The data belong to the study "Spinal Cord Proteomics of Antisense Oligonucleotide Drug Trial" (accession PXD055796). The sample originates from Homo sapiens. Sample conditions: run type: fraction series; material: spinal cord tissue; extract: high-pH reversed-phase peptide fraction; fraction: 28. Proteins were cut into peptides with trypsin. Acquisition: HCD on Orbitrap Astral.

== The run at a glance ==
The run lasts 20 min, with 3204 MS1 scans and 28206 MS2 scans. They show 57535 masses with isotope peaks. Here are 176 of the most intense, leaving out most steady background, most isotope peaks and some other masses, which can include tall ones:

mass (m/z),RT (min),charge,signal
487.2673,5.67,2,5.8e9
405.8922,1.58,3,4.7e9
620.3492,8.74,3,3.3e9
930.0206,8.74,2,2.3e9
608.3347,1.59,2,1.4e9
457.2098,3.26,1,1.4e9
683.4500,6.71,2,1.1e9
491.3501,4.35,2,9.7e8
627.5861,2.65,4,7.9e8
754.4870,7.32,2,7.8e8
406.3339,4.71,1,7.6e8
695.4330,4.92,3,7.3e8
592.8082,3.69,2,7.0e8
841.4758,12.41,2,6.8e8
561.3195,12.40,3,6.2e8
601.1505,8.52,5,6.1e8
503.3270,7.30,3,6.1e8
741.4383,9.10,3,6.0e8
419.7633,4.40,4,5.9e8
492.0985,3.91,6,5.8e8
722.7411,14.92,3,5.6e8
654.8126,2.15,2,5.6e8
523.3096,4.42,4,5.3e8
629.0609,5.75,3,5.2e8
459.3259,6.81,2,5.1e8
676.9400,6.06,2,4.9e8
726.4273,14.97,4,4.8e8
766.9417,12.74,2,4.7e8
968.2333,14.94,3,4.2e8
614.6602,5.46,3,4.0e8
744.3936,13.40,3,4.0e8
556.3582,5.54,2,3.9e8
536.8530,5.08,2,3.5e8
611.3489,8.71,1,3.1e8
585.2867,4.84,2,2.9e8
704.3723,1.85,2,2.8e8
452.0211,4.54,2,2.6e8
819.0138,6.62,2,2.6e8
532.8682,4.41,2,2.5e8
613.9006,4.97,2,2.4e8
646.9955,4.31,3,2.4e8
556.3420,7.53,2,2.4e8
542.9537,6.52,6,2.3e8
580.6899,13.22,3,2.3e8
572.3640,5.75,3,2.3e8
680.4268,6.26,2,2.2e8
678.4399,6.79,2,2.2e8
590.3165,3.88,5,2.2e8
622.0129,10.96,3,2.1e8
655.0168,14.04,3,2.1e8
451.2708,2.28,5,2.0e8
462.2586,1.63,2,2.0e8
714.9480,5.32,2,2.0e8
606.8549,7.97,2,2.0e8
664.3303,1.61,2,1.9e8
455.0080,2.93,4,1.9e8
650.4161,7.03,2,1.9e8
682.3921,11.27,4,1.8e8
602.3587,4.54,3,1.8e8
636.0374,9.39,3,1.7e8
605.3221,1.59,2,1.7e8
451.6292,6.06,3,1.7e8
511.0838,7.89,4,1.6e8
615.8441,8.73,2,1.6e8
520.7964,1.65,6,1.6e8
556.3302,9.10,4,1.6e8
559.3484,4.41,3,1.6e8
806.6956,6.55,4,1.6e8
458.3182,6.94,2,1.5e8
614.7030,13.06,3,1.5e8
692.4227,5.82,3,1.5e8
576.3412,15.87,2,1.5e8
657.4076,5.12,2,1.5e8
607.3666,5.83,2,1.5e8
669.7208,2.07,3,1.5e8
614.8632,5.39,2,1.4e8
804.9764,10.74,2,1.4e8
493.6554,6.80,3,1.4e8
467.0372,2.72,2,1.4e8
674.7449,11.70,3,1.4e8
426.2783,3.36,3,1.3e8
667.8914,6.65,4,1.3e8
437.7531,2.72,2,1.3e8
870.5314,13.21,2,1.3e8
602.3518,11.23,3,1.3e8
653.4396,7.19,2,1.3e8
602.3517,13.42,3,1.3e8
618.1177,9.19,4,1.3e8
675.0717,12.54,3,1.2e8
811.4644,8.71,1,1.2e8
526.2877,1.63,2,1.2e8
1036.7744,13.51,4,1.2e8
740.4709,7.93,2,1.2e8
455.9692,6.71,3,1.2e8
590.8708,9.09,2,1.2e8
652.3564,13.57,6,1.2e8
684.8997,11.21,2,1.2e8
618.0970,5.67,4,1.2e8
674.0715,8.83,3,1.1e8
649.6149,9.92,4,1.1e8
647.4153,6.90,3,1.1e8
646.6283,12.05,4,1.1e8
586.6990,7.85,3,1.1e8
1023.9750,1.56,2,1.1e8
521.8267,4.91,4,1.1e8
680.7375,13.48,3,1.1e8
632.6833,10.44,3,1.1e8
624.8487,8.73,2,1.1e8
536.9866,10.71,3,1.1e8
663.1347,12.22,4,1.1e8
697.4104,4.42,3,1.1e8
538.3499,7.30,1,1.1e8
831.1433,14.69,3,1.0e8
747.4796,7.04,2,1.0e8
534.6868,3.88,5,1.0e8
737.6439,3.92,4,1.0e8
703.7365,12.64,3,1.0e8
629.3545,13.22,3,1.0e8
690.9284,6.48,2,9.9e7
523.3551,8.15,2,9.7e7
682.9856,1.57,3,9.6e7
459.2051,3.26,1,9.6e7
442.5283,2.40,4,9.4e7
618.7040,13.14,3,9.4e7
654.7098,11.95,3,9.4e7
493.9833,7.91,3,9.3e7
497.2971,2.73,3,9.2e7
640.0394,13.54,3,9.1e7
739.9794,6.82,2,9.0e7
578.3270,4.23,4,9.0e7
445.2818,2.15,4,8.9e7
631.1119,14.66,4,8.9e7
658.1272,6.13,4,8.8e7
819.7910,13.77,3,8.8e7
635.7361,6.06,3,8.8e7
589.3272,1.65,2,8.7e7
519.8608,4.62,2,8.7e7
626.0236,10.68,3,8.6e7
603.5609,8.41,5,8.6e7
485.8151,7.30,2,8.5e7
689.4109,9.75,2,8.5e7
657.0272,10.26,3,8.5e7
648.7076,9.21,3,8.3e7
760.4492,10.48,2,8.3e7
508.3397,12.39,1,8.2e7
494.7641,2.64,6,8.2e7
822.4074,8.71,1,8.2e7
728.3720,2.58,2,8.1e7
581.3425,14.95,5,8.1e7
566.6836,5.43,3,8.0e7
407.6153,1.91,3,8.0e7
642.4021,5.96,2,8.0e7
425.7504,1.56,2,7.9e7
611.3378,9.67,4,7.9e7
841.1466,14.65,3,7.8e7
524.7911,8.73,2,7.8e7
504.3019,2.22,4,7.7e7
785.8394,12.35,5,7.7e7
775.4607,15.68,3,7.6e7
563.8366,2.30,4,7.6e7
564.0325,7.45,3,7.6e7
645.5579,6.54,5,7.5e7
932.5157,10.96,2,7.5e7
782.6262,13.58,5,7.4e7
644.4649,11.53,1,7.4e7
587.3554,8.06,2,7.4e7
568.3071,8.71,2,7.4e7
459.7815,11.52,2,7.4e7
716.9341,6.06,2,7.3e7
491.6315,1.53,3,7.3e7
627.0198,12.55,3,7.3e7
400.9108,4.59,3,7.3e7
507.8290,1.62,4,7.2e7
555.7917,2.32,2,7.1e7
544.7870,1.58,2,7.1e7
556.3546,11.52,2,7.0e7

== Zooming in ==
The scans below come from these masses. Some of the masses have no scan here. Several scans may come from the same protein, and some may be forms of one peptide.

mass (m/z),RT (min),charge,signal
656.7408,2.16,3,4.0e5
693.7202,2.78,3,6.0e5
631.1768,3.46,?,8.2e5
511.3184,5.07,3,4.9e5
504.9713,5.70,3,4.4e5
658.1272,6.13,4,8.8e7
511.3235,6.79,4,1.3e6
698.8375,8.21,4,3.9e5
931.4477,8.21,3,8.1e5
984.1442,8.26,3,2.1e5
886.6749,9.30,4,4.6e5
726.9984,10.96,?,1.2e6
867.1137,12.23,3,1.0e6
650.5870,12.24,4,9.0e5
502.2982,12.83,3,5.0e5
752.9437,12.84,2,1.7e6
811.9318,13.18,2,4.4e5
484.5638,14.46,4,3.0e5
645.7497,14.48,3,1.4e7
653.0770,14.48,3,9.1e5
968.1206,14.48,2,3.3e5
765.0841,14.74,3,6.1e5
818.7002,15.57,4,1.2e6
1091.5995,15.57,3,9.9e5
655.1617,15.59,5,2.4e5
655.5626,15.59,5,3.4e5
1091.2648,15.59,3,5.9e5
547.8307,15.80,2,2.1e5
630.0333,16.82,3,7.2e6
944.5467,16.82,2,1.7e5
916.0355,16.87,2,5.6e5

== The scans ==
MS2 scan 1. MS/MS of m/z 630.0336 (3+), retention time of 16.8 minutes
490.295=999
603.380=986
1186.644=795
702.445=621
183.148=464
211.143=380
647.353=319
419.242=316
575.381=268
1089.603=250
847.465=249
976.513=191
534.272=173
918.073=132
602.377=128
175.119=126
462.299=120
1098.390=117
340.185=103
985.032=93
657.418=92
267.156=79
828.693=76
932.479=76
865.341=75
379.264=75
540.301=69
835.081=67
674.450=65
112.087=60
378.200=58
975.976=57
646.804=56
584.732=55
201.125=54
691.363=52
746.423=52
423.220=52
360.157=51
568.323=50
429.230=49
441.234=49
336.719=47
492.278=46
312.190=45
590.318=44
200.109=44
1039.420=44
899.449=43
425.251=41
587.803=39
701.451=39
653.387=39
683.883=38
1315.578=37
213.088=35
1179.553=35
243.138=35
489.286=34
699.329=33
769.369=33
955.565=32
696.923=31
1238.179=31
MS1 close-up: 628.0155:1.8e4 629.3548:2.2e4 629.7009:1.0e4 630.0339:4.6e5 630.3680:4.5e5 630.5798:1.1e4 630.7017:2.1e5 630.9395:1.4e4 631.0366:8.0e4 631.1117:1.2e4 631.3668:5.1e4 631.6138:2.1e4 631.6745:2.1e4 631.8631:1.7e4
Interpreted peaks:
mz,ion
175.119,y1 +R
419.242,y3 +ML
534.272,y4 +D
647.353,y5 +L
746.423,y6 +V
847.465,y7 +T
976.513,y8 +E
1089.603,y9 +L
1186.644,y10 +P
490.295,b2 +[TMTpro]-GQ
603.380,b3 +L
702.445,b4 +V
462.299,a2
575.381,a3
674.450,a4
183.148,internal PL-CO
201.125,internal TV
211.143,internal PL
340.185,internal PLE
360.157,internal LDM
441.234,internal PLET
540.301,internal PLETV
653.387,internal PLETVL
112.087,Imm-R-NH3
Leading candidate: [TMTpro]-GQLVPLETVLDMLR (confidence 99%)
Protein: Adenylate kinase isoenzyme 1 (AK1, P00568)

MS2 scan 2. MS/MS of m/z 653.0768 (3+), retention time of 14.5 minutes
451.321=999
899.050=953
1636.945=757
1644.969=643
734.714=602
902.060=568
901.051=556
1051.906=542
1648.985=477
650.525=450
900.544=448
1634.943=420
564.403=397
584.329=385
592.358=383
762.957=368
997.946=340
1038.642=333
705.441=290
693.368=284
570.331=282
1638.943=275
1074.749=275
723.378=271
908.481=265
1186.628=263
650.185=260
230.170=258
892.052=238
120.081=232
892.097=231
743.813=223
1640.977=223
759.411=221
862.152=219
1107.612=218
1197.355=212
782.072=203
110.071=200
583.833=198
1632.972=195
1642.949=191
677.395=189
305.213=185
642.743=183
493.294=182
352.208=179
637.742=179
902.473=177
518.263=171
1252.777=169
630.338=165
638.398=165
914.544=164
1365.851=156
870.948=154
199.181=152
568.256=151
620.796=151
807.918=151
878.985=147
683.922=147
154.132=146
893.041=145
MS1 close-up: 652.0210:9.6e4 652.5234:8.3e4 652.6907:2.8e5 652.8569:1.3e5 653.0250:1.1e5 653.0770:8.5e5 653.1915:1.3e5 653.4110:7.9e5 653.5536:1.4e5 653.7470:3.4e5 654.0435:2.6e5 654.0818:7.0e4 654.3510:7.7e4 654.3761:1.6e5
Interpreted peaks:
mz,ion
451.321,y1 +K[TMTpro]
564.403,y2 +I
1038.642,y6
1252.777,y8 +TI
1365.851,y9 +L
493.294,b2 +[TMTpro]-ST
592.358,b3 +V
705.441,b4 +L
305.213,cleaved tag
Leading candidate: [TMTpro]-STVLTIPEIIIK[TMTpro] with a sodium ion in place of a proton (+21.982 Da) (unlocalised) (confidence 90%)
Protein: Coagulation factor XIII A chain (F13A1, P00488)

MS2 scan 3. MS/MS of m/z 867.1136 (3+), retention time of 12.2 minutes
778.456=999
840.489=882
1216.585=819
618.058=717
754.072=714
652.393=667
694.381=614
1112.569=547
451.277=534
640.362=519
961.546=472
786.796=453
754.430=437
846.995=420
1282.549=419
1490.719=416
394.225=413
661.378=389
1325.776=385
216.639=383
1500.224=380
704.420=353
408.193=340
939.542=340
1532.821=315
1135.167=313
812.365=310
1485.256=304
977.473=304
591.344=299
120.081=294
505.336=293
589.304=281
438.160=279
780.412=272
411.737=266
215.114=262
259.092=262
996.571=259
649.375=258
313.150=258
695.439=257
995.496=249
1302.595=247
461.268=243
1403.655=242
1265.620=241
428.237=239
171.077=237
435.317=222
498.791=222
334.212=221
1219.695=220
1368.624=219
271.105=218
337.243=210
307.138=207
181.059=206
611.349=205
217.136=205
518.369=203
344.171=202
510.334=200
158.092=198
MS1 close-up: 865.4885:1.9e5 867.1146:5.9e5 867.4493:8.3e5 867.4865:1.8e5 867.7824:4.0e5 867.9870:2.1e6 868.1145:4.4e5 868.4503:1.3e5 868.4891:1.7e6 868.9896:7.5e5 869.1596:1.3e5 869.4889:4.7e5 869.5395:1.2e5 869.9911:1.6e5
Interpreted peaks:
mz,ion
780.412,y7
995.496,y9 +SQ
1302.595,y12 +SGY
1403.655,y13 +T
505.336,b2 +[TMTpro]-LS
652.393,b3 +F
840.489,b5 +TS
939.542,b6 +V
996.571,b7 +G
158.092,y1-NH3
215.114,y2-NH3
589.304,y5-NH3
977.473,y9-H2O
120.081,Imm-F
Leading candidate: [TMTpro]-LSFTSVGSITSGYSQSSQVFGR (confidence 90%)
Protein: Neurofilament light polypeptide (NEFL, P07196)

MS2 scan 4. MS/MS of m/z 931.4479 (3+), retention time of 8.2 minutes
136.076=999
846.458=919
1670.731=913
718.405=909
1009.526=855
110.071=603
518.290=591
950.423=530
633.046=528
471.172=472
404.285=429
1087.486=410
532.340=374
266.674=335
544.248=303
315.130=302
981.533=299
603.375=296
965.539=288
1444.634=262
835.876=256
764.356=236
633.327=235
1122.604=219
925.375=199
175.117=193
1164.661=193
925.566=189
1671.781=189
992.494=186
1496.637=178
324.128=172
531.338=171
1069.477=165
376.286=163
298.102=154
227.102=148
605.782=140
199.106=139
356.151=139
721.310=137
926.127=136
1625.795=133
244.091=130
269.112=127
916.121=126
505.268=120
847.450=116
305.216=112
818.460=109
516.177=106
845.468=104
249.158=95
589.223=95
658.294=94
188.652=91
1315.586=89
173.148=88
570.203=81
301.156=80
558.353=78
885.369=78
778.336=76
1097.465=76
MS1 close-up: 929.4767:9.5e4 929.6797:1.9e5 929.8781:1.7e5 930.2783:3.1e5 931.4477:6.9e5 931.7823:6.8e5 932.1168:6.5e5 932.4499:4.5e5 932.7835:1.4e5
Interpreted peaks:
mz,ion
175.117,y1 +R
518.290,y4 +TIE
633.327,y5 +D
764.356,y6 +M
950.423,y8 +GE
1087.486,y9 +H
544.248,y9++
1315.586,y11 +DI
658.294,y11++
1444.634,y12 +E
1670.731,y14 +PE
835.876,y14++
404.285,b1 +[TMTpro]-V
532.340,b2 +Q
603.375,b3 +A
718.405,b4 +D
846.458,b5 +Q
1009.526,b6 +Y
1122.604,b7 +I
1069.477,y9-H2O
778.336,y13-H2O++
992.494,b6-NH3
376.286,a1
981.533,a6
199.106,internal PE-CO
227.102,internal PE
244.091,internal DQ
315.130,internal QAD
324.128,internal HGE
471.172,internal PEED
721.310,internal PEEDIH
110.071,Imm-H
136.076,Imm-Y
305.216,cleaved tag
Leading candidate: [TMTpro]-VQADQYIPEEDIHGEMDTIER (confidence 99%)
Protein: MICAL-like protein 1 (MICALL1, Q8N3F8)

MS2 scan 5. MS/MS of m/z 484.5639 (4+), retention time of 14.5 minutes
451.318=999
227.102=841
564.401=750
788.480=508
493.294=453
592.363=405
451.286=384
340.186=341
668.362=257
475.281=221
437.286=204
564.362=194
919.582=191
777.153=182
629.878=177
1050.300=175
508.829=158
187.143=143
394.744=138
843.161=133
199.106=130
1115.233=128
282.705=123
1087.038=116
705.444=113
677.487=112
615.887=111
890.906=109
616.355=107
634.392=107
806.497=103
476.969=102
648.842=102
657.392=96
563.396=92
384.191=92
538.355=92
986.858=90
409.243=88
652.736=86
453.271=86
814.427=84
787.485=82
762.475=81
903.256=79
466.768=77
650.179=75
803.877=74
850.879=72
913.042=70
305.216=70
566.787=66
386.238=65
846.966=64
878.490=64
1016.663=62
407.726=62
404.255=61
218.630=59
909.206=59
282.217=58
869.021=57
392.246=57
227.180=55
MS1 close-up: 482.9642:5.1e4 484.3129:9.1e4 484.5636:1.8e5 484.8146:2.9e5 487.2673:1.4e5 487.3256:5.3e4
Relative to scan 2, the neutral mass is about 21.98 Da lighter. Recurring here: scan 2's b2, b3, b4, y1 and y2. Moved by the same mass: that scan's y6 to 1016.663.
Interpreted peaks:
mz,ion
451.318,y1 +K[TMTpro]
564.401,y2 +I
282.705,y2++
677.487,y3 +I
1016.663,y6 +PEI
508.829,y6++
392.246,b1 +[TMTpro]-S
493.294,b2 +T
592.363,b3 +V
705.444,b4 +L
806.497,b5 +T
919.582,b6 +I
475.281,b2-H2O
788.480,b5-H2O
564.362,a3
199.106,internal PE-CO
227.102,internal PE
340.186,internal IPE
453.271,internal IPEI
305.216,cleaved tag
Leading candidate: [TMTpro]-STVLTIPEIIIK[TMTpro] (confidence 99%)
Protein: Coagulation factor XIII A chain (F13A1, P00488)

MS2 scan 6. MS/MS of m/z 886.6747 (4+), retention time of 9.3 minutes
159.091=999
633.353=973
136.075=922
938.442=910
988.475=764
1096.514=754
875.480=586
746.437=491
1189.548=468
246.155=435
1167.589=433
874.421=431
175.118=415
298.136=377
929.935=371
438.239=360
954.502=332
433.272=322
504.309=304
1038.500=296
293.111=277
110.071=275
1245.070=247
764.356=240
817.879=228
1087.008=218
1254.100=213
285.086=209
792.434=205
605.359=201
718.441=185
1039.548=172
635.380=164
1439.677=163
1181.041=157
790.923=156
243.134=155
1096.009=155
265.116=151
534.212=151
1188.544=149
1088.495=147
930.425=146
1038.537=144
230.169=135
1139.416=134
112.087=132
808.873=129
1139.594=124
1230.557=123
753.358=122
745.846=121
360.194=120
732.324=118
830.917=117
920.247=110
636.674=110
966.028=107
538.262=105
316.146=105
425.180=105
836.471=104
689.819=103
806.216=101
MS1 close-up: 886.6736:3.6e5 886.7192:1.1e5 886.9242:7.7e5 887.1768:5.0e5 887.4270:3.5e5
Interpreted peaks:
mz,ion
175.118,y1 +R
246.155,y2 +A
538.262,y4 +YE
764.356,y6 +PE
753.358,y12++
938.442,y15++ +ELQ
1038.500,y17++ +TV
1096.009,y18++ +D
433.272,b1 +[TMTpro]-Q
504.309,b2 +A
633.353,b3 +E
746.437,b4 +L
875.480,b5 +E
1038.537,b6 +Y
1167.589,b7 +E
808.873,y13-NH3++
929.935,y15-NH3++
1087.008,y18-H2O++
1245.070,y20-NH3++
605.359,a3
718.441,a4
1139.594,a7
243.134,internal EL
265.116,internal EY-CO
293.111,internal EY
112.087,Imm-R-NH3
136.075,Imm-Y
159.091,Imm-W
1039.548,b6 isotope
Leading candidate: [TMTpro]-QAELEYEWDTVELQQEEQARPEYEAR (confidence 99%)
Protein: Anoctamin-6 (ANO6, Q4KMQ2)

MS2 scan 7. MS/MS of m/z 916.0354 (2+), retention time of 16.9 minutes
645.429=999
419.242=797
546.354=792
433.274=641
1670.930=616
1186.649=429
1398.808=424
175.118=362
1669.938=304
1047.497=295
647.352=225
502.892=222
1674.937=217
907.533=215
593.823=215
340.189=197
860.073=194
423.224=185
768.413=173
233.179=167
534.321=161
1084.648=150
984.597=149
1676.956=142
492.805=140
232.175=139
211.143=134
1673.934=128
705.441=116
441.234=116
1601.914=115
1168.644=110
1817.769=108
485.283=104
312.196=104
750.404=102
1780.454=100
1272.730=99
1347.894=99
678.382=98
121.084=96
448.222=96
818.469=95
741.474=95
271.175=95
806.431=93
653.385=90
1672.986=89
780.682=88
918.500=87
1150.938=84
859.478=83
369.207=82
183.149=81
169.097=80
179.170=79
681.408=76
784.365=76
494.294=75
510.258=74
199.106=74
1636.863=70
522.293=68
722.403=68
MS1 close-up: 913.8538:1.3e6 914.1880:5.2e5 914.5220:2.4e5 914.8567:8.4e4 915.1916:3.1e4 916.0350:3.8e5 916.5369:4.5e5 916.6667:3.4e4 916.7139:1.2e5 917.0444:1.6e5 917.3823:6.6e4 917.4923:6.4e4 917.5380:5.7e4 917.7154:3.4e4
Against scan 1, the neutral mass is about 57.02 Da lighter. The peaks in common include that scan's y1, y3, y5 and y10. Moved by the same mass: that scan's b2 to 433.274 (b1 here), b3 to 546.354 (b2 here), b4 to 645.429 (b3 here).
Interpreted peaks:
mz,ion
175.118,y1 +R
419.242,y3 +ML
647.352,y5 +LD
1186.649,y10
593.823,y10++
1398.808,y12 +LV
433.274,b1 +[TMTpro]-Q
546.354,b2 +L
645.429,b3 +V
984.597,b6 +PLE
271.175,y2-NH3
1168.644,y10-H2O
907.533,prec-NH3++
183.149,internal PL-CO
211.143,internal PL
441.234,internal PLET
653.385,internal PLETVL
Leading candidate: [TMTpro]-QLVPLETVLDMLR (confidence 99%)
Protein: Adenylate kinase isoenzyme 1 (AK1, P00568)

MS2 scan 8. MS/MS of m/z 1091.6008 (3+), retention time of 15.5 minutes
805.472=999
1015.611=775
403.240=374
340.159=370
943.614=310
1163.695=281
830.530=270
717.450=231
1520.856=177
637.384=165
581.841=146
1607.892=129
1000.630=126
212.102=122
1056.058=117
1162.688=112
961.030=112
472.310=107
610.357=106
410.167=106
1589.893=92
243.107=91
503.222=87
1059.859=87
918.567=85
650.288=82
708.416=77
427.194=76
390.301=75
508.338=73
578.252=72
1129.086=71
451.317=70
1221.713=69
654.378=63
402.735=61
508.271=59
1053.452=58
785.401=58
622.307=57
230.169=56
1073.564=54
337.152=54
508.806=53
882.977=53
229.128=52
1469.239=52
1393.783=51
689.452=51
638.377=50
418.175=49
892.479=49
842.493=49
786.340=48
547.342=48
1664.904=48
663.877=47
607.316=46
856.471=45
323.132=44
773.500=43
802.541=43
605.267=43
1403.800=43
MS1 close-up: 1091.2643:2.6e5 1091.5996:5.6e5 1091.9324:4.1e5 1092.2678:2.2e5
Interpreted peaks:
mz,ion
451.317,y1 +K[TMTpro]
508.338,y2 +G
637.384,y3 +E
708.416,y4 +A
805.472,y5 +P
403.240,y5++
918.567,y6 +L
1015.611,y7 +P
1162.688,y8 +F
581.841,y8++
1664.904,y12
547.342,b2 +[TMTpro]-LE
717.450,b4 +GL
830.530,b5 +L
943.614,b6 +L
1000.630,b7 +G
1163.695,b8 +Y
1520.856,b12
1607.892,b13 +S
654.378,y9-H2O++
1403.800,b11-H2O
1589.893,b13-H2O
390.301,a1
689.452,a4
212.102,internal PN
243.107,internal NQ
340.159,internal PNQ
427.194,internal SPNQ
503.222,internal PNQY
650.288,internal PNQYF
Leading candidate: [TMTpro]-LEGLLLGYGSNVSPNQYFPLPAEGK[TMTpro] picked at isotope +1 (confidence 99%)
Protein: Target of Nesh-SH3 (ABI3BP, Q7Z7G0)

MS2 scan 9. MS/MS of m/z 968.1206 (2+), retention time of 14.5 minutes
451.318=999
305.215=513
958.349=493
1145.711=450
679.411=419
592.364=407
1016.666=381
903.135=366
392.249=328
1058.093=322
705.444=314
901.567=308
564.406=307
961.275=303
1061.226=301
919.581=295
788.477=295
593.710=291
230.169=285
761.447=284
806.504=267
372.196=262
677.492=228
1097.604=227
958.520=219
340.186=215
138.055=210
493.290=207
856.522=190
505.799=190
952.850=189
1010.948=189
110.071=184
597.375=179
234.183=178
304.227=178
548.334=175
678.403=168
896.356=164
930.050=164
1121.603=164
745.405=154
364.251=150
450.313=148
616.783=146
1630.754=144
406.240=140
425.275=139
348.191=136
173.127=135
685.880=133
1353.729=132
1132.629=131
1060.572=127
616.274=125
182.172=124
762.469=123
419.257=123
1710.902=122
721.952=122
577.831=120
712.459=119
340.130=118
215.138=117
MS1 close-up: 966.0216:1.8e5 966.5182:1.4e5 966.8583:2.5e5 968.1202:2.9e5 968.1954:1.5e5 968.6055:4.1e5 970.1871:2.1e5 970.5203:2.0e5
The same neutral mass as scan 5, at another charge and at about the same time. Recurring here: scan 5's b3, b4, b5, b6, y1, y2, y3 and y6.
Interpreted peaks:
mz,ion
451.318,y1 +K[TMTpro]
564.406,y2 +I
677.492,y3 +I
1016.666,y6 +PEI
392.249,b1 +[TMTpro]-S
493.290,b2 +T
592.364,b3 +V
705.444,b4 +L
806.504,b5 +T
919.581,b6 +I
788.477,b5-H2O
901.567,b6-H2O
364.251,a1
340.186,internal IPE
425.275,internal LTIP
305.215,cleaved tag
Leading candidate: [TMTpro]-STVLTIPEIIIK[TMTpro] (confidence 99%)
Protein: Coagulation factor XIII A chain (F13A1, P00488)

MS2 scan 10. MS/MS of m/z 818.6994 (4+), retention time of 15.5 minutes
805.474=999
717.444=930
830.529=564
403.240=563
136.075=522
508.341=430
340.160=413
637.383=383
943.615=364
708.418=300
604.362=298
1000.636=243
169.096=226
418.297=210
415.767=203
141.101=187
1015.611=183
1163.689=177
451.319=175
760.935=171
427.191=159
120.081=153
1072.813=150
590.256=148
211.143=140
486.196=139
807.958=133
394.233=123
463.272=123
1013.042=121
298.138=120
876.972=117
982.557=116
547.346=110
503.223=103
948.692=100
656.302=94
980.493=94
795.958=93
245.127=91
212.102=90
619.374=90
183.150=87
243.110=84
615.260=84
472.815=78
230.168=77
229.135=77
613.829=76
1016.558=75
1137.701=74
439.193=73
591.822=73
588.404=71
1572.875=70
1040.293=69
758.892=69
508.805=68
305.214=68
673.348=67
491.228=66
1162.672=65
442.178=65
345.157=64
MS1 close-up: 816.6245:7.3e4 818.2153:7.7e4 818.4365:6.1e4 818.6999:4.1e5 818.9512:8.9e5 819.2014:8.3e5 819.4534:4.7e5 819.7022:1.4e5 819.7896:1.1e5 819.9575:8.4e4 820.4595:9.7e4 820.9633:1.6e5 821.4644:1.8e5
Interpreted peaks:
mz,ion
451.319,y1 +K[TMTpro]
508.341,y2 +G
637.383,y3 +E
708.418,y4 +A
805.474,y5 +P
403.240,y5++
1015.611,y7 +PL
1162.672,y8 +F
418.297,b1 +[TMTpro]-L
547.346,b2 +E
604.362,b3 +G
717.444,b4 +L
830.529,b5 +L
943.615,b6 +L
1000.636,b7 +G
1163.689,b8 +Y
619.374,y3-H2O
394.233,y5-H2O++
141.101,internal PA-CO
169.096,internal PA
183.150,internal PL-CO
211.143,internal PL
212.102,internal PN
243.110,internal NQ
245.127,internal FP
298.138,internal PAE
340.160,internal PNQ
427.191,internal SPNQ
439.193,internal QYF
503.223,internal PNQY
120.081,Imm-F
136.075,Imm-Y
305.214,cleaved tag
Leading candidate: [TMTpro]-LEGLLLGYGSNVSPNQYFPLPAEGK[TMTpro] (confidence 99%)
Protein: Target of Nesh-SH3 (ABI3BP, Q7Z7G0)

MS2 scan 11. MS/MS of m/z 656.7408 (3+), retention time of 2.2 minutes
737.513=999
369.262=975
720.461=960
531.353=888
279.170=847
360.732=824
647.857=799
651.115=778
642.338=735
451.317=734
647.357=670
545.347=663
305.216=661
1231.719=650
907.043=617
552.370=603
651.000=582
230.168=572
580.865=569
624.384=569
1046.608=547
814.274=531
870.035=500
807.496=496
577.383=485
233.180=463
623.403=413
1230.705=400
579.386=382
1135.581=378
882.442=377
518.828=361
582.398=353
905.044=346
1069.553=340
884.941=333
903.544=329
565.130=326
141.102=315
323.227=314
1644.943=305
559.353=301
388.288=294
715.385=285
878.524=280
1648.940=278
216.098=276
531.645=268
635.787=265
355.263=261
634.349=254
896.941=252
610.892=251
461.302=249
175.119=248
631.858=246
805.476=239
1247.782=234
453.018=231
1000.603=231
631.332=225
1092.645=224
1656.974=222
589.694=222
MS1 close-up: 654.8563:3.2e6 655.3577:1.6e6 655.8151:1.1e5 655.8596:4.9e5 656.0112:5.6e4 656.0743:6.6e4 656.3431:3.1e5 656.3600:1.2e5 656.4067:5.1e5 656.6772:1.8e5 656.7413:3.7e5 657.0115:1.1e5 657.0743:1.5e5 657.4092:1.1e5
Interpreted peaks:
mz,ion
451.317,y1 +K[TMTpro]
552.370,y2 +T
623.403,y3 +A
720.461,y4 +P
360.732,y4++
807.496,y5 +S
878.524,y6 +A
1046.608,y8 +PA
1230.705,y10 +PS
737.513,b1 +[TMTpro]-K[TMTpro]
369.262,b1++
461.302,b3++ +PS
545.347,b5++ +PA
580.865,b6++ +A
1247.782,b7 +S
624.384,b7++
305.216,cleaved tag
1231.719,y10 isotope
Leading candidate: [TMTpro]-K[TMTpro]PSPAASPATK[TMTpro] picked at isotope +1 (confidence 99%)
Protein: MICAL-like protein 1 (MICALL1, Q8N3F8)

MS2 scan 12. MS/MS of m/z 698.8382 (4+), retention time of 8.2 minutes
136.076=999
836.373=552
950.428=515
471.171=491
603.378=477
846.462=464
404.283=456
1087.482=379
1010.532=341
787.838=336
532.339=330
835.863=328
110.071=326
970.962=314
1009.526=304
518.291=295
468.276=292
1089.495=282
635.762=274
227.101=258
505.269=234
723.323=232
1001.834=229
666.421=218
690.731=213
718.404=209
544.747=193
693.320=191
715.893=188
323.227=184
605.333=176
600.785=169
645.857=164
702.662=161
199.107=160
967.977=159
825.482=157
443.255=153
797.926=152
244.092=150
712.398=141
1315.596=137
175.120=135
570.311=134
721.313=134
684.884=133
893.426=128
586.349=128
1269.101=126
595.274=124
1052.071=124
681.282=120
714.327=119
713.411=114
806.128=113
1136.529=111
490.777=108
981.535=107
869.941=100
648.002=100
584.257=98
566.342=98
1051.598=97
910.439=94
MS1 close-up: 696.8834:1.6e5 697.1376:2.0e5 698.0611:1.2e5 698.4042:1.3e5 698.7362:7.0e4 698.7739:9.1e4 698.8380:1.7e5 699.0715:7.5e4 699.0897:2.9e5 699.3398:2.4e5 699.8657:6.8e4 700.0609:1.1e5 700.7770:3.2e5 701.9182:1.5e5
Same neutral mass as scan 4, in a different charge state and at about the same time. Recurring here: scan 4's b5, b6, y1, y4, y8, y9, y11 and y14++.
Interpreted peaks:
mz,ion
175.120,y1 +R
518.291,y4 +TIE
950.428,y8
1087.482,y9 +H
600.785,y10++ +I
1315.596,y11 +D
835.863,y14++ +PEE
595.274,y15+++ +I
404.283,b1 +[TMTpro]-V
532.339,b2 +Q
603.378,b3 +A
718.404,b4 +D
846.462,b5 +Q
1009.526,b6 +Y
586.349,b3-NH3
981.535,a6
471.171,internal PEED
584.257,internal PEEDI
721.313,internal PEEDIH
110.071,Imm-H
136.076,Imm-Y
1010.532,b6 isotope
Leading candidate: [TMTpro]-VQADQYIPEEDIHGEMDTIER (confidence 99%)
Protein: MICAL-like protein 1 (MICALL1, Q8N3F8)

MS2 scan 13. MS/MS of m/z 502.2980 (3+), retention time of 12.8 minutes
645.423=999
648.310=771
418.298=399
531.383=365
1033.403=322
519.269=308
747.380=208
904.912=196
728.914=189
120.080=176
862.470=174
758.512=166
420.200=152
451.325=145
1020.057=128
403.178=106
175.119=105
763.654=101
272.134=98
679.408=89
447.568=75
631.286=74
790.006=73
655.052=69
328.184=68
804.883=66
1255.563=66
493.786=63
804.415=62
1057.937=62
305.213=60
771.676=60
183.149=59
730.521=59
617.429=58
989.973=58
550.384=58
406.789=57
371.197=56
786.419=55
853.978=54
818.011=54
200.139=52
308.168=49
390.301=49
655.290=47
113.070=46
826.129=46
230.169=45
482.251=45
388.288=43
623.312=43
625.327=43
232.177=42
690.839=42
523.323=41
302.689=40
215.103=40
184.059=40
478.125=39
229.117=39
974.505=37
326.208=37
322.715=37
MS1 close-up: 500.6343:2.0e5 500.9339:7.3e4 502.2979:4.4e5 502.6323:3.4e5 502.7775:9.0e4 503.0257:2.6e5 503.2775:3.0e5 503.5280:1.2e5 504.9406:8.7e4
Interpreted peaks:
mz,ion
175.119,y1 +R
420.200,y3 +MN
519.269,y4 +V
648.310,y5 +E
747.380,y6 +V
974.505,y8 +NI
418.298,b1 +[TMTpro]-I
531.383,b2 +I
645.423,b3 +N
758.512,b4 +I
272.134,y2-NH3
403.178,y3-NH3
631.286,y5-NH3
390.301,a1
617.429,a3
229.117,internal VE
328.184,internal VEV
305.213,cleaved tag
Leading candidate: [TMTpro]-IINIVEVMNR (confidence 99%)
Protein: Autophagy-related protein 101 (ATG101, Q9BSB4)

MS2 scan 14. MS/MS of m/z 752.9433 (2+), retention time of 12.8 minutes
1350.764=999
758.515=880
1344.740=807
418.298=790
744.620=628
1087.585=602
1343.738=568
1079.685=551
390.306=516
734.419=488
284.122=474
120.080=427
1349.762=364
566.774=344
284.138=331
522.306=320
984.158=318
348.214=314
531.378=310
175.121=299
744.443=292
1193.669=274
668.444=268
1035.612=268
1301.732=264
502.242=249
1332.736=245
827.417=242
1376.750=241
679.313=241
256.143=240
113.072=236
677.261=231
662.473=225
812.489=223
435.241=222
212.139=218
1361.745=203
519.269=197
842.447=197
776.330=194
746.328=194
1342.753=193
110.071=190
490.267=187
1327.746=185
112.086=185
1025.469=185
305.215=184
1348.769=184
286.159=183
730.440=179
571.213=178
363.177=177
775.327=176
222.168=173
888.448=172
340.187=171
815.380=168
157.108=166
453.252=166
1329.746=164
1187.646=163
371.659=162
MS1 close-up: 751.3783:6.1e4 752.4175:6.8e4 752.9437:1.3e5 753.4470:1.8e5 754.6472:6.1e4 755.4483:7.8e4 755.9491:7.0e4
Same neutral mass as scan 13, in a different charge state and at about the same time. Shared peaks include that scan's b1, b2, b4, y1 and y4.
Interpreted peaks:
mz,ion
175.121,y1 +R
519.269,y4 +VMN
1087.585,y9
418.298,b1 +[TMTpro]-I
531.378,b2 +I
758.515,b4 +NI
157.108,y1-H2O
502.242,y4-NH3
842.447,y7-H2O
390.306,a1
744.443,prec-NH3++
112.086,Imm-R-NH3
305.215,cleaved tag
Leading candidate: [TMTpro]-IINIVEVMNR (confidence 98%)
Protein: Autophagy-related protein 101 (ATG101, Q9BSB4)

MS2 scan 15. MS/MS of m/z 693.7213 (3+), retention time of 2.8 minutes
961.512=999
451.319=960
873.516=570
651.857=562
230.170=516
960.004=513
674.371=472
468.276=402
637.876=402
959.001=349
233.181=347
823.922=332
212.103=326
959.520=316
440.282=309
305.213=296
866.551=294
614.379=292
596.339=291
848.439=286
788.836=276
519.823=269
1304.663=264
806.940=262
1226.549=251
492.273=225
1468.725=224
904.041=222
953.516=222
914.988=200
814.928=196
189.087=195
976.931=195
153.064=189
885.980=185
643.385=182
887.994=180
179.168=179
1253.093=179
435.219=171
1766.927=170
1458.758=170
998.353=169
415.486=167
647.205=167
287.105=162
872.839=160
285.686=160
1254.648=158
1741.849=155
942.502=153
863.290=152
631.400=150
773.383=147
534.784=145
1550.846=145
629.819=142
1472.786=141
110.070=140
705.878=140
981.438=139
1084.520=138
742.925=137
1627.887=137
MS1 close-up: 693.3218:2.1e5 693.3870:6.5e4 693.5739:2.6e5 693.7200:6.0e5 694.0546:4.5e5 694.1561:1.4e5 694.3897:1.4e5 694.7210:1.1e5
Interpreted peaks:
mz,ion
451.319,y1 +K[TMTpro]
614.379,y2 +Y
468.276,b1 +[TMTpro]-Y
596.339,b2 +Q
651.857,b5++ +C[Carbamidomethyl]K[TMTpro]N
814.928,b7++ +YY
440.282,a1
305.213,cleaved tag
Leading candidate: [TMTpro]-YQC[Carbamidomethyl]K[TMTpro]NYYK[TMTpro] (confidence 98%)
Protein: Haptoglobin (HP, P00738)

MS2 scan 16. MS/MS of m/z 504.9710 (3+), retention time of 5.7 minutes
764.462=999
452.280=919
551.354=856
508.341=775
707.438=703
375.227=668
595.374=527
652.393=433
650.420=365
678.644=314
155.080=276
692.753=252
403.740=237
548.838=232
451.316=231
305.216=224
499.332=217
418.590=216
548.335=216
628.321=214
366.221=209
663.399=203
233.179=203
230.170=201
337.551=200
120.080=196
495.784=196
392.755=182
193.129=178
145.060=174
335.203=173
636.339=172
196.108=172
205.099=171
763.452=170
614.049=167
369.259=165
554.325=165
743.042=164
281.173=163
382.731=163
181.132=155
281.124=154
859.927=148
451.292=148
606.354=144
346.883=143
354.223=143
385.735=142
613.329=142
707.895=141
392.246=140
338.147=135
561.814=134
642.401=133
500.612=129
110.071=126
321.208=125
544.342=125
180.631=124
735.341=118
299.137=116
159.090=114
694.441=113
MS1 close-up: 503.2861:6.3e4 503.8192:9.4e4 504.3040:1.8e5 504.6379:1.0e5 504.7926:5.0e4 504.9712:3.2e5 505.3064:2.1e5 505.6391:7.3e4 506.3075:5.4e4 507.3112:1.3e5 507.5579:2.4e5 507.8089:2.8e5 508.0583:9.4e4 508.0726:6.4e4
Interpreted peaks:
mz,ion
451.316,y1 +K[TMTpro]
508.341,y2 +G
595.374,y3 +S
652.393,y4 +G
375.227,y5++ +P
403.740,y6++ +G
452.280,b1 +[TMTpro]-F
551.354,b2 +V
650.420,b3 +V
707.438,b4 +G
764.462,b5 +G
366.221,y5-H2O++
145.060,internal GS
155.080,internal GP
299.137,internal GPGS
120.080,Imm-F
305.216,cleaved tag
Leading candidate: [TMTpro]-FVVGGPGSGK[TMTpro] (confidence 99%)
Protein: Adenylate kinase isoenzyme 1 (AK1, P00568)

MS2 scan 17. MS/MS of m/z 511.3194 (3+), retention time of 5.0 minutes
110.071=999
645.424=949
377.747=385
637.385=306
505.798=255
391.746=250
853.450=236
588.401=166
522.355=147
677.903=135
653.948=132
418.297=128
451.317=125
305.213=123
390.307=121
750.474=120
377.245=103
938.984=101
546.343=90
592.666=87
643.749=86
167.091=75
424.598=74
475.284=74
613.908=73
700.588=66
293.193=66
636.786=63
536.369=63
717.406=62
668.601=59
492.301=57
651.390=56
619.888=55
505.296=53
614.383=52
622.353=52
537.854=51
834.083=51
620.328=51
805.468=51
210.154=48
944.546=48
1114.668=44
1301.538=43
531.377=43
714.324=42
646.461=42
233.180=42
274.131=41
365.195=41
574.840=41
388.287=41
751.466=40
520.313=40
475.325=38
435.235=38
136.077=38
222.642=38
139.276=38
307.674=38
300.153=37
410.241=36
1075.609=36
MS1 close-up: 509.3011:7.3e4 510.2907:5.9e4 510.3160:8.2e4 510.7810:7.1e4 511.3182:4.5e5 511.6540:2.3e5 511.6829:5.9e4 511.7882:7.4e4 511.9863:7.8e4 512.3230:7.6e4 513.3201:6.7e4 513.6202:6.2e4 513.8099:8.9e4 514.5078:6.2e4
Interpreted peaks:
mz,ion
451.317,y1 +K[TMTpro]
522.355,y2 +A
637.385,y3 +D
750.474,y4 +L
944.546,y6 +GH
1114.668,y8 +LG
418.297,b1 +[TMTpro]-I
531.377,b2 +L
588.401,b3 +G
645.424,b4 +G
391.746,b5++ +H
505.798,b7++ +LD
390.307,a1
300.153,internal LDA
365.195,internal LGGH
110.071,Imm-H
305.213,cleaved tag
Leading candidate: [TMTpro]-ILGGHLDAK[TMTpro] (confidence 99%)
Protein: Haptoglobin (HP, P00738) (or a close relative)

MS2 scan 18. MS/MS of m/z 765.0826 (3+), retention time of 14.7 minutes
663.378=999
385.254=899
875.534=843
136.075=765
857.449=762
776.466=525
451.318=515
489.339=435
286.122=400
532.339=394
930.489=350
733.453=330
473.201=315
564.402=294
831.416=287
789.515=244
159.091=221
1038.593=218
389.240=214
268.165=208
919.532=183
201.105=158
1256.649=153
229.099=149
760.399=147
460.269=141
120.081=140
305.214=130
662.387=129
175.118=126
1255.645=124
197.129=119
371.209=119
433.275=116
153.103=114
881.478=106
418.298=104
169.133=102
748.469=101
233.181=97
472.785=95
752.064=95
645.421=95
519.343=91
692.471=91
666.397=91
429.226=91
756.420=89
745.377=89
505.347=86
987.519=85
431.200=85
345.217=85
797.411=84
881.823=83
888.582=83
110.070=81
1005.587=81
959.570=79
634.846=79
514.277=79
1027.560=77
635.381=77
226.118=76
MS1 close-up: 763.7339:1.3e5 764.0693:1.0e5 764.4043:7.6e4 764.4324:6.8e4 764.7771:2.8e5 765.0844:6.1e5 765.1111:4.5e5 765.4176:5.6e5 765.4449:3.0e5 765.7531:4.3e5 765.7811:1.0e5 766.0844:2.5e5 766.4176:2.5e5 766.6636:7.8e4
Interpreted peaks:
mz,ion
175.118,y1 +R
385.254,y3 +PI
760.399,y6 +PYD
857.449,y7 +P
429.226,y7++
1027.560,y9 +GL
514.277,y9++
1255.645,y11 +PM
433.275,b2 +[TMTpro]-GA
532.339,b3 +V
663.378,b4 +M
776.466,b5 +I
875.534,b6 +V
1038.593,b7 +Y
635.381,a4
748.469,a5
201.105,internal PM-CO
229.099,internal PM
268.165,internal GLP
286.122,internal PMG
473.201,internal PPYD
136.075,Imm-Y
305.214,cleaved tag
1256.649,y11 isotope
Leading candidate: [TMTpro]-GAVMIVYPMGLPPYDPIR (confidence 99%)
Protein: Cilia- and flagella-associated protein 298 (CFAP298, P57076)
Looks chimeric with: [TMTpro]-ALPFWNEEIVPQIK[TMTpro] (3+, m/z 764.78): y1 451.318, y2 564.402, b4 733.453, y4 789.515, y5 888.582, b5 919.532

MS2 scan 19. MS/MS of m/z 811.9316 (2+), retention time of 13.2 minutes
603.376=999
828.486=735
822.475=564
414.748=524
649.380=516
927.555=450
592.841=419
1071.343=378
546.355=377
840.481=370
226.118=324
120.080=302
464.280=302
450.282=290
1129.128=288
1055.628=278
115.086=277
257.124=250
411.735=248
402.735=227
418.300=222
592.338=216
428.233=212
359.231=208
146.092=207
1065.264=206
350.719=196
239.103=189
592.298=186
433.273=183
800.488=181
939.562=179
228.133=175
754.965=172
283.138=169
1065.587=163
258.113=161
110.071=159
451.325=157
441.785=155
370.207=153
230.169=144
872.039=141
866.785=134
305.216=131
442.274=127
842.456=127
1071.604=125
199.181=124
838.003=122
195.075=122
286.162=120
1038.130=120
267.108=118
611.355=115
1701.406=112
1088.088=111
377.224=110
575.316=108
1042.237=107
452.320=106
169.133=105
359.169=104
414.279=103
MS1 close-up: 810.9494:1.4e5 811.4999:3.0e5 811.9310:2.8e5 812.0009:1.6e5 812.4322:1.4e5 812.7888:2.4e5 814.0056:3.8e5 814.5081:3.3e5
Interpreted peaks:
mz,ion
239.103,y2 +GY
418.300,b1 +[TMTpro]-L
840.481,b5
939.562,b6 +V
822.475,b5-H2O
1065.587,b8-H2O
120.080,Imm-F
305.216,cleaved tag
Leading candidate: [TMTpro]-LSFTSVGSITSGY (confidence 55%)
Protein: Neurofilament light polypeptide (NEFL, P07196), if the peptide is right

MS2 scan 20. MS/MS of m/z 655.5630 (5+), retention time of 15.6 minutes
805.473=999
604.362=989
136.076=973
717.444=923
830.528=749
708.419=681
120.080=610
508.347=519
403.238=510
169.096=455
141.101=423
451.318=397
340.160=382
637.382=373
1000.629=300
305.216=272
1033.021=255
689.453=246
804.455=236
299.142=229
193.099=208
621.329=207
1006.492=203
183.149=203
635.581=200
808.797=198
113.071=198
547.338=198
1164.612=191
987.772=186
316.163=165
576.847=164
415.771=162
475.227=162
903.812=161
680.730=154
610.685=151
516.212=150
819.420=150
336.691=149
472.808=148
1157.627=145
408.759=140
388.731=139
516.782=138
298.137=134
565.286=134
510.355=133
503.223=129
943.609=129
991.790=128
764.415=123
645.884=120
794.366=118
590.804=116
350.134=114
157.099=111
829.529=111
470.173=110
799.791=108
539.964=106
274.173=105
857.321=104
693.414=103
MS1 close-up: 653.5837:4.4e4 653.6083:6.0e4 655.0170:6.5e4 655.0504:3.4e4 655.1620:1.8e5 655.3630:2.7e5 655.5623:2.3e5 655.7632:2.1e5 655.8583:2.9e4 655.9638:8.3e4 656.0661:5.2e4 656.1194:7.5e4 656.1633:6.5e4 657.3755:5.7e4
Interpreted peaks:
mz,ion
451.318,y1 +K[TMTpro]
508.347,y2 +G
637.382,y3 +E
708.419,y4 +A
805.473,y5 +P
403.238,y5++
547.338,b2 +[TMTpro]-LE
604.362,b3 +G
717.444,b4 +L
830.528,b5 +L
943.609,b6 +L
1000.629,b7 +G
689.453,a4
141.101,internal PA-CO
169.096,internal PA
298.137,internal PAE
340.160,internal PNQ
503.223,internal PNQY
120.080,Imm-F
136.076,Imm-Y
Leading candidate: [TMTpro]-LEGLLLGYGSNVSPNQYFPLPAEGK[TMTpro] picked at isotope +2 (confidence 90%)
Protein: Target of Nesh-SH3 (ABI3BP, Q7Z7G0)

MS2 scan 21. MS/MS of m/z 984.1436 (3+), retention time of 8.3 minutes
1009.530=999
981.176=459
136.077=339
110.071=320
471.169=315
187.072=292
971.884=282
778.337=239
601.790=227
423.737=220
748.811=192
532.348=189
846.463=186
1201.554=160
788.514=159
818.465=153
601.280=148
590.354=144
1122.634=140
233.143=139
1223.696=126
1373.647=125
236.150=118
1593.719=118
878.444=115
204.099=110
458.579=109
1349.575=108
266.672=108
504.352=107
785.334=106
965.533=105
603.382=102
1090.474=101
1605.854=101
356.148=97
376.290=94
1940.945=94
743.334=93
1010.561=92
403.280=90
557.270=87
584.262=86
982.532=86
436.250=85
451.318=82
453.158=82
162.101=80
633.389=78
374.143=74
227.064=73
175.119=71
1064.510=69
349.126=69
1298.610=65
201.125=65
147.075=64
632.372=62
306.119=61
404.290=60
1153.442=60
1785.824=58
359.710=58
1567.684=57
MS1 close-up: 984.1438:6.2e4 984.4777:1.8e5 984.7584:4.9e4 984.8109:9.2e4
Interpreted peaks:
mz,ion
175.119,y1 +R
404.290,b1 +[TMTpro]-V
532.348,b2 +Q
603.382,b3 +A
846.463,b5 +DQ
1009.530,b6 +Y
1122.634,b7 +I
376.290,a1
504.352,a2
356.148,internal PEE
584.262,internal PEEDI
110.071,Imm-H
136.077,Imm-Y
Leading candidate: [TMTpro]-VQADQYIPEEDIHGEMDTIERR picked at isotope +2 (confidence 70%)
Protein: MICAL-like protein 1 (MICALL1, Q8N3F8), if the peptide is right

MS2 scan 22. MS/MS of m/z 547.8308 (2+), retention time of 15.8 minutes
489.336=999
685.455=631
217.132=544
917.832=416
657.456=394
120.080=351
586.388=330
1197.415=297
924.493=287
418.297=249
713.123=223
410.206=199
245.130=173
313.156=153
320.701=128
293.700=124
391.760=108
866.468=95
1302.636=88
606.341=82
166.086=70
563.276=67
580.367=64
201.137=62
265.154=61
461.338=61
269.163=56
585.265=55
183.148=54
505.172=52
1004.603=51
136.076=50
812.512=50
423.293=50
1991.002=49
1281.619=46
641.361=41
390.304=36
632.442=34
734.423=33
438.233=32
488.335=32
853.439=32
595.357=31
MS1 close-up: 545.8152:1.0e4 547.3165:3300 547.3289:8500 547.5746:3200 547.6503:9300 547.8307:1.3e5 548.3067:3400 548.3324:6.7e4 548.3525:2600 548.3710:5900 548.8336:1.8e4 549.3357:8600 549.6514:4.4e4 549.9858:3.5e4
Interpreted peaks:
mz,ion
166.086,y1 +F
313.156,y2 +F
410.206,y3 +P
418.297,b1 +[TMTpro]-L
489.336,b2 +A
586.388,b3 +P
685.455,b4 +V
390.304,a1
461.338,a2
217.132,internal PF-CO
245.130,internal PF
120.080,Imm-F
Leading candidate: [TMTpro]-LAPVPFF (confidence 99%)
Protein: Adenine phosphoribosyltransferase (APRT, P07741)

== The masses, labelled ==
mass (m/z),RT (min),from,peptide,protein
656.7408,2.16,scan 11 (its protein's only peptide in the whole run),[TMTpro]-K[TMTpro]PSPAASPATK[TMTpro] picked at isotope +1,MICALL1 (rests on one peptide)
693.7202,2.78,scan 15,[TMTpro]-YQC[Carbamidomethyl]K[TMTpro]NYYK[TMTpro],HP
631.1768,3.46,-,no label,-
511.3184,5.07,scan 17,[TMTpro]-ILGGHLDAK[TMTpro],HP (or a close relative)
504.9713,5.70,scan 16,[TMTpro]-FVVGGPGSGK[TMTpro],AK1
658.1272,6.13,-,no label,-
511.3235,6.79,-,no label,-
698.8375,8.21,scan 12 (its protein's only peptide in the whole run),[TMTpro]-VQADQYIPEEDIHGEMDTIER,MICALL1 (rests on one peptide)
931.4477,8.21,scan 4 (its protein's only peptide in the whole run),[TMTpro]-VQADQYIPEEDIHGEMDTIER,MICALL1 (rests on one peptide)
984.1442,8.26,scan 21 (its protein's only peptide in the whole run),[TMTpro]-VQADQYIPEEDIHGEMDTIERR picked at isotope +2 (uncertain),"MICALL1, if the peptide is right (rests on one peptide)"
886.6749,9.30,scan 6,[TMTpro]-QAELEYEWDTVELQQEEQARPEYEAR,ANO6
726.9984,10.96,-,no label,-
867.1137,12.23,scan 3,[TMTpro]-LSFTSVGSITSGYSQSSQVFGR,NEFL
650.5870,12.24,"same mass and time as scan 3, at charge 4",[TMTpro]-LSFTSVGSITSGYSQSSQVFGR,NEFL
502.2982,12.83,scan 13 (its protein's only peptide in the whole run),[TMTpro]-IINIVEVMNR,ATG101 (rests on one peptide)
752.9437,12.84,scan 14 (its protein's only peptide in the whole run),[TMTpro]-IINIVEVMNR,ATG101 (rests on one peptide)
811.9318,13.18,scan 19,[TMTpro]-LSFTSVGSITSGY (uncertain),"NEFL, if the peptide is right"
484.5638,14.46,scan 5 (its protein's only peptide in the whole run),[TMTpro]-STVLTIPEIIIK[TMTpro],F13A1 (rests on one peptide)
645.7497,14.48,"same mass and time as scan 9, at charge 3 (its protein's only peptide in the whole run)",[TMTpro]-STVLTIPEIIIK[TMTpro],F13A1 (rests on one peptide)
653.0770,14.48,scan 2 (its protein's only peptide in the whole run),"[TMTpro]-STVLTIPEIIIK[TMTpro] plus a sodium ion in place of a proton (+21.982 Da), site not determined",F13A1 (rests on one peptide)
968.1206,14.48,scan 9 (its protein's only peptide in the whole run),[TMTpro]-STVLTIPEIIIK[TMTpro],F13A1 (rests on one peptide)
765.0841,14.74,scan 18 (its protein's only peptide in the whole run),[TMTpro]-GAVMIVYPMGLPPYDPIR,CFAP298 (rests on one peptide)
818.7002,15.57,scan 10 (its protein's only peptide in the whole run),[TMTpro]-LEGLLLGYGSNVSPNQYFPLPAEGK[TMTpro],ABI3BP (rests on one peptide)
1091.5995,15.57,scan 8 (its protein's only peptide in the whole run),[TMTpro]-LEGLLLGYGSNVSPNQYFPLPAEGK[TMTpro] picked at isotope +1,ABI3BP (rests on one peptide)
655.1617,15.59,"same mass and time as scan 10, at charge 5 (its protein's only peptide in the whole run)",[TMTpro]-LEGLLLGYGSNVSPNQYFPLPAEGK[TMTpro],ABI3BP (rests on one peptide)
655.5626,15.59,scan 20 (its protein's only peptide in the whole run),[TMTpro]-LEGLLLGYGSNVSPNQYFPLPAEGK[TMTpro] picked at isotope +2,ABI3BP (rests on one peptide)
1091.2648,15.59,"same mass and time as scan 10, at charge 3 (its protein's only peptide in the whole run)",[TMTpro]-LEGLLLGYGSNVSPNQYFPLPAEGK[TMTpro],ABI3BP (rests on one peptide)
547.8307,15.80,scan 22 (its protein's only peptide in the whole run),[TMTpro]-LAPVPFF,APRT (rests on one peptide)
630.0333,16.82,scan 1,[TMTpro]-GQLVPLETVLDMLR,AK1
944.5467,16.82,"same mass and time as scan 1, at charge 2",[TMTpro]-GQLVPLETVLDMLR,AK1
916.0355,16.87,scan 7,[TMTpro]-QLVPLETVLDMLR,AK1

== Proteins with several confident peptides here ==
- Scans 1, 7 and 16: 3 peptides of Adenylate kinase isoenzyme 1 (AK1, P00568). These scans cover residues 12-21 and 64-77 of its 194 residues.
- Scans 4, 11 and 12: 2 peptides of MICAL-like protein 1 (MICALL1, Q8N3F8). These scans cover residues 638-648 and 673-693 of its 863 residues. Scan 21 may belong here too.
- Scans 15 and 17: 2 peptides of Haptoglobin (HP, P00738). These scans cover residues 50-57 and 162-170 of its 406 residues. 1 of the peptides could also come from a close relative.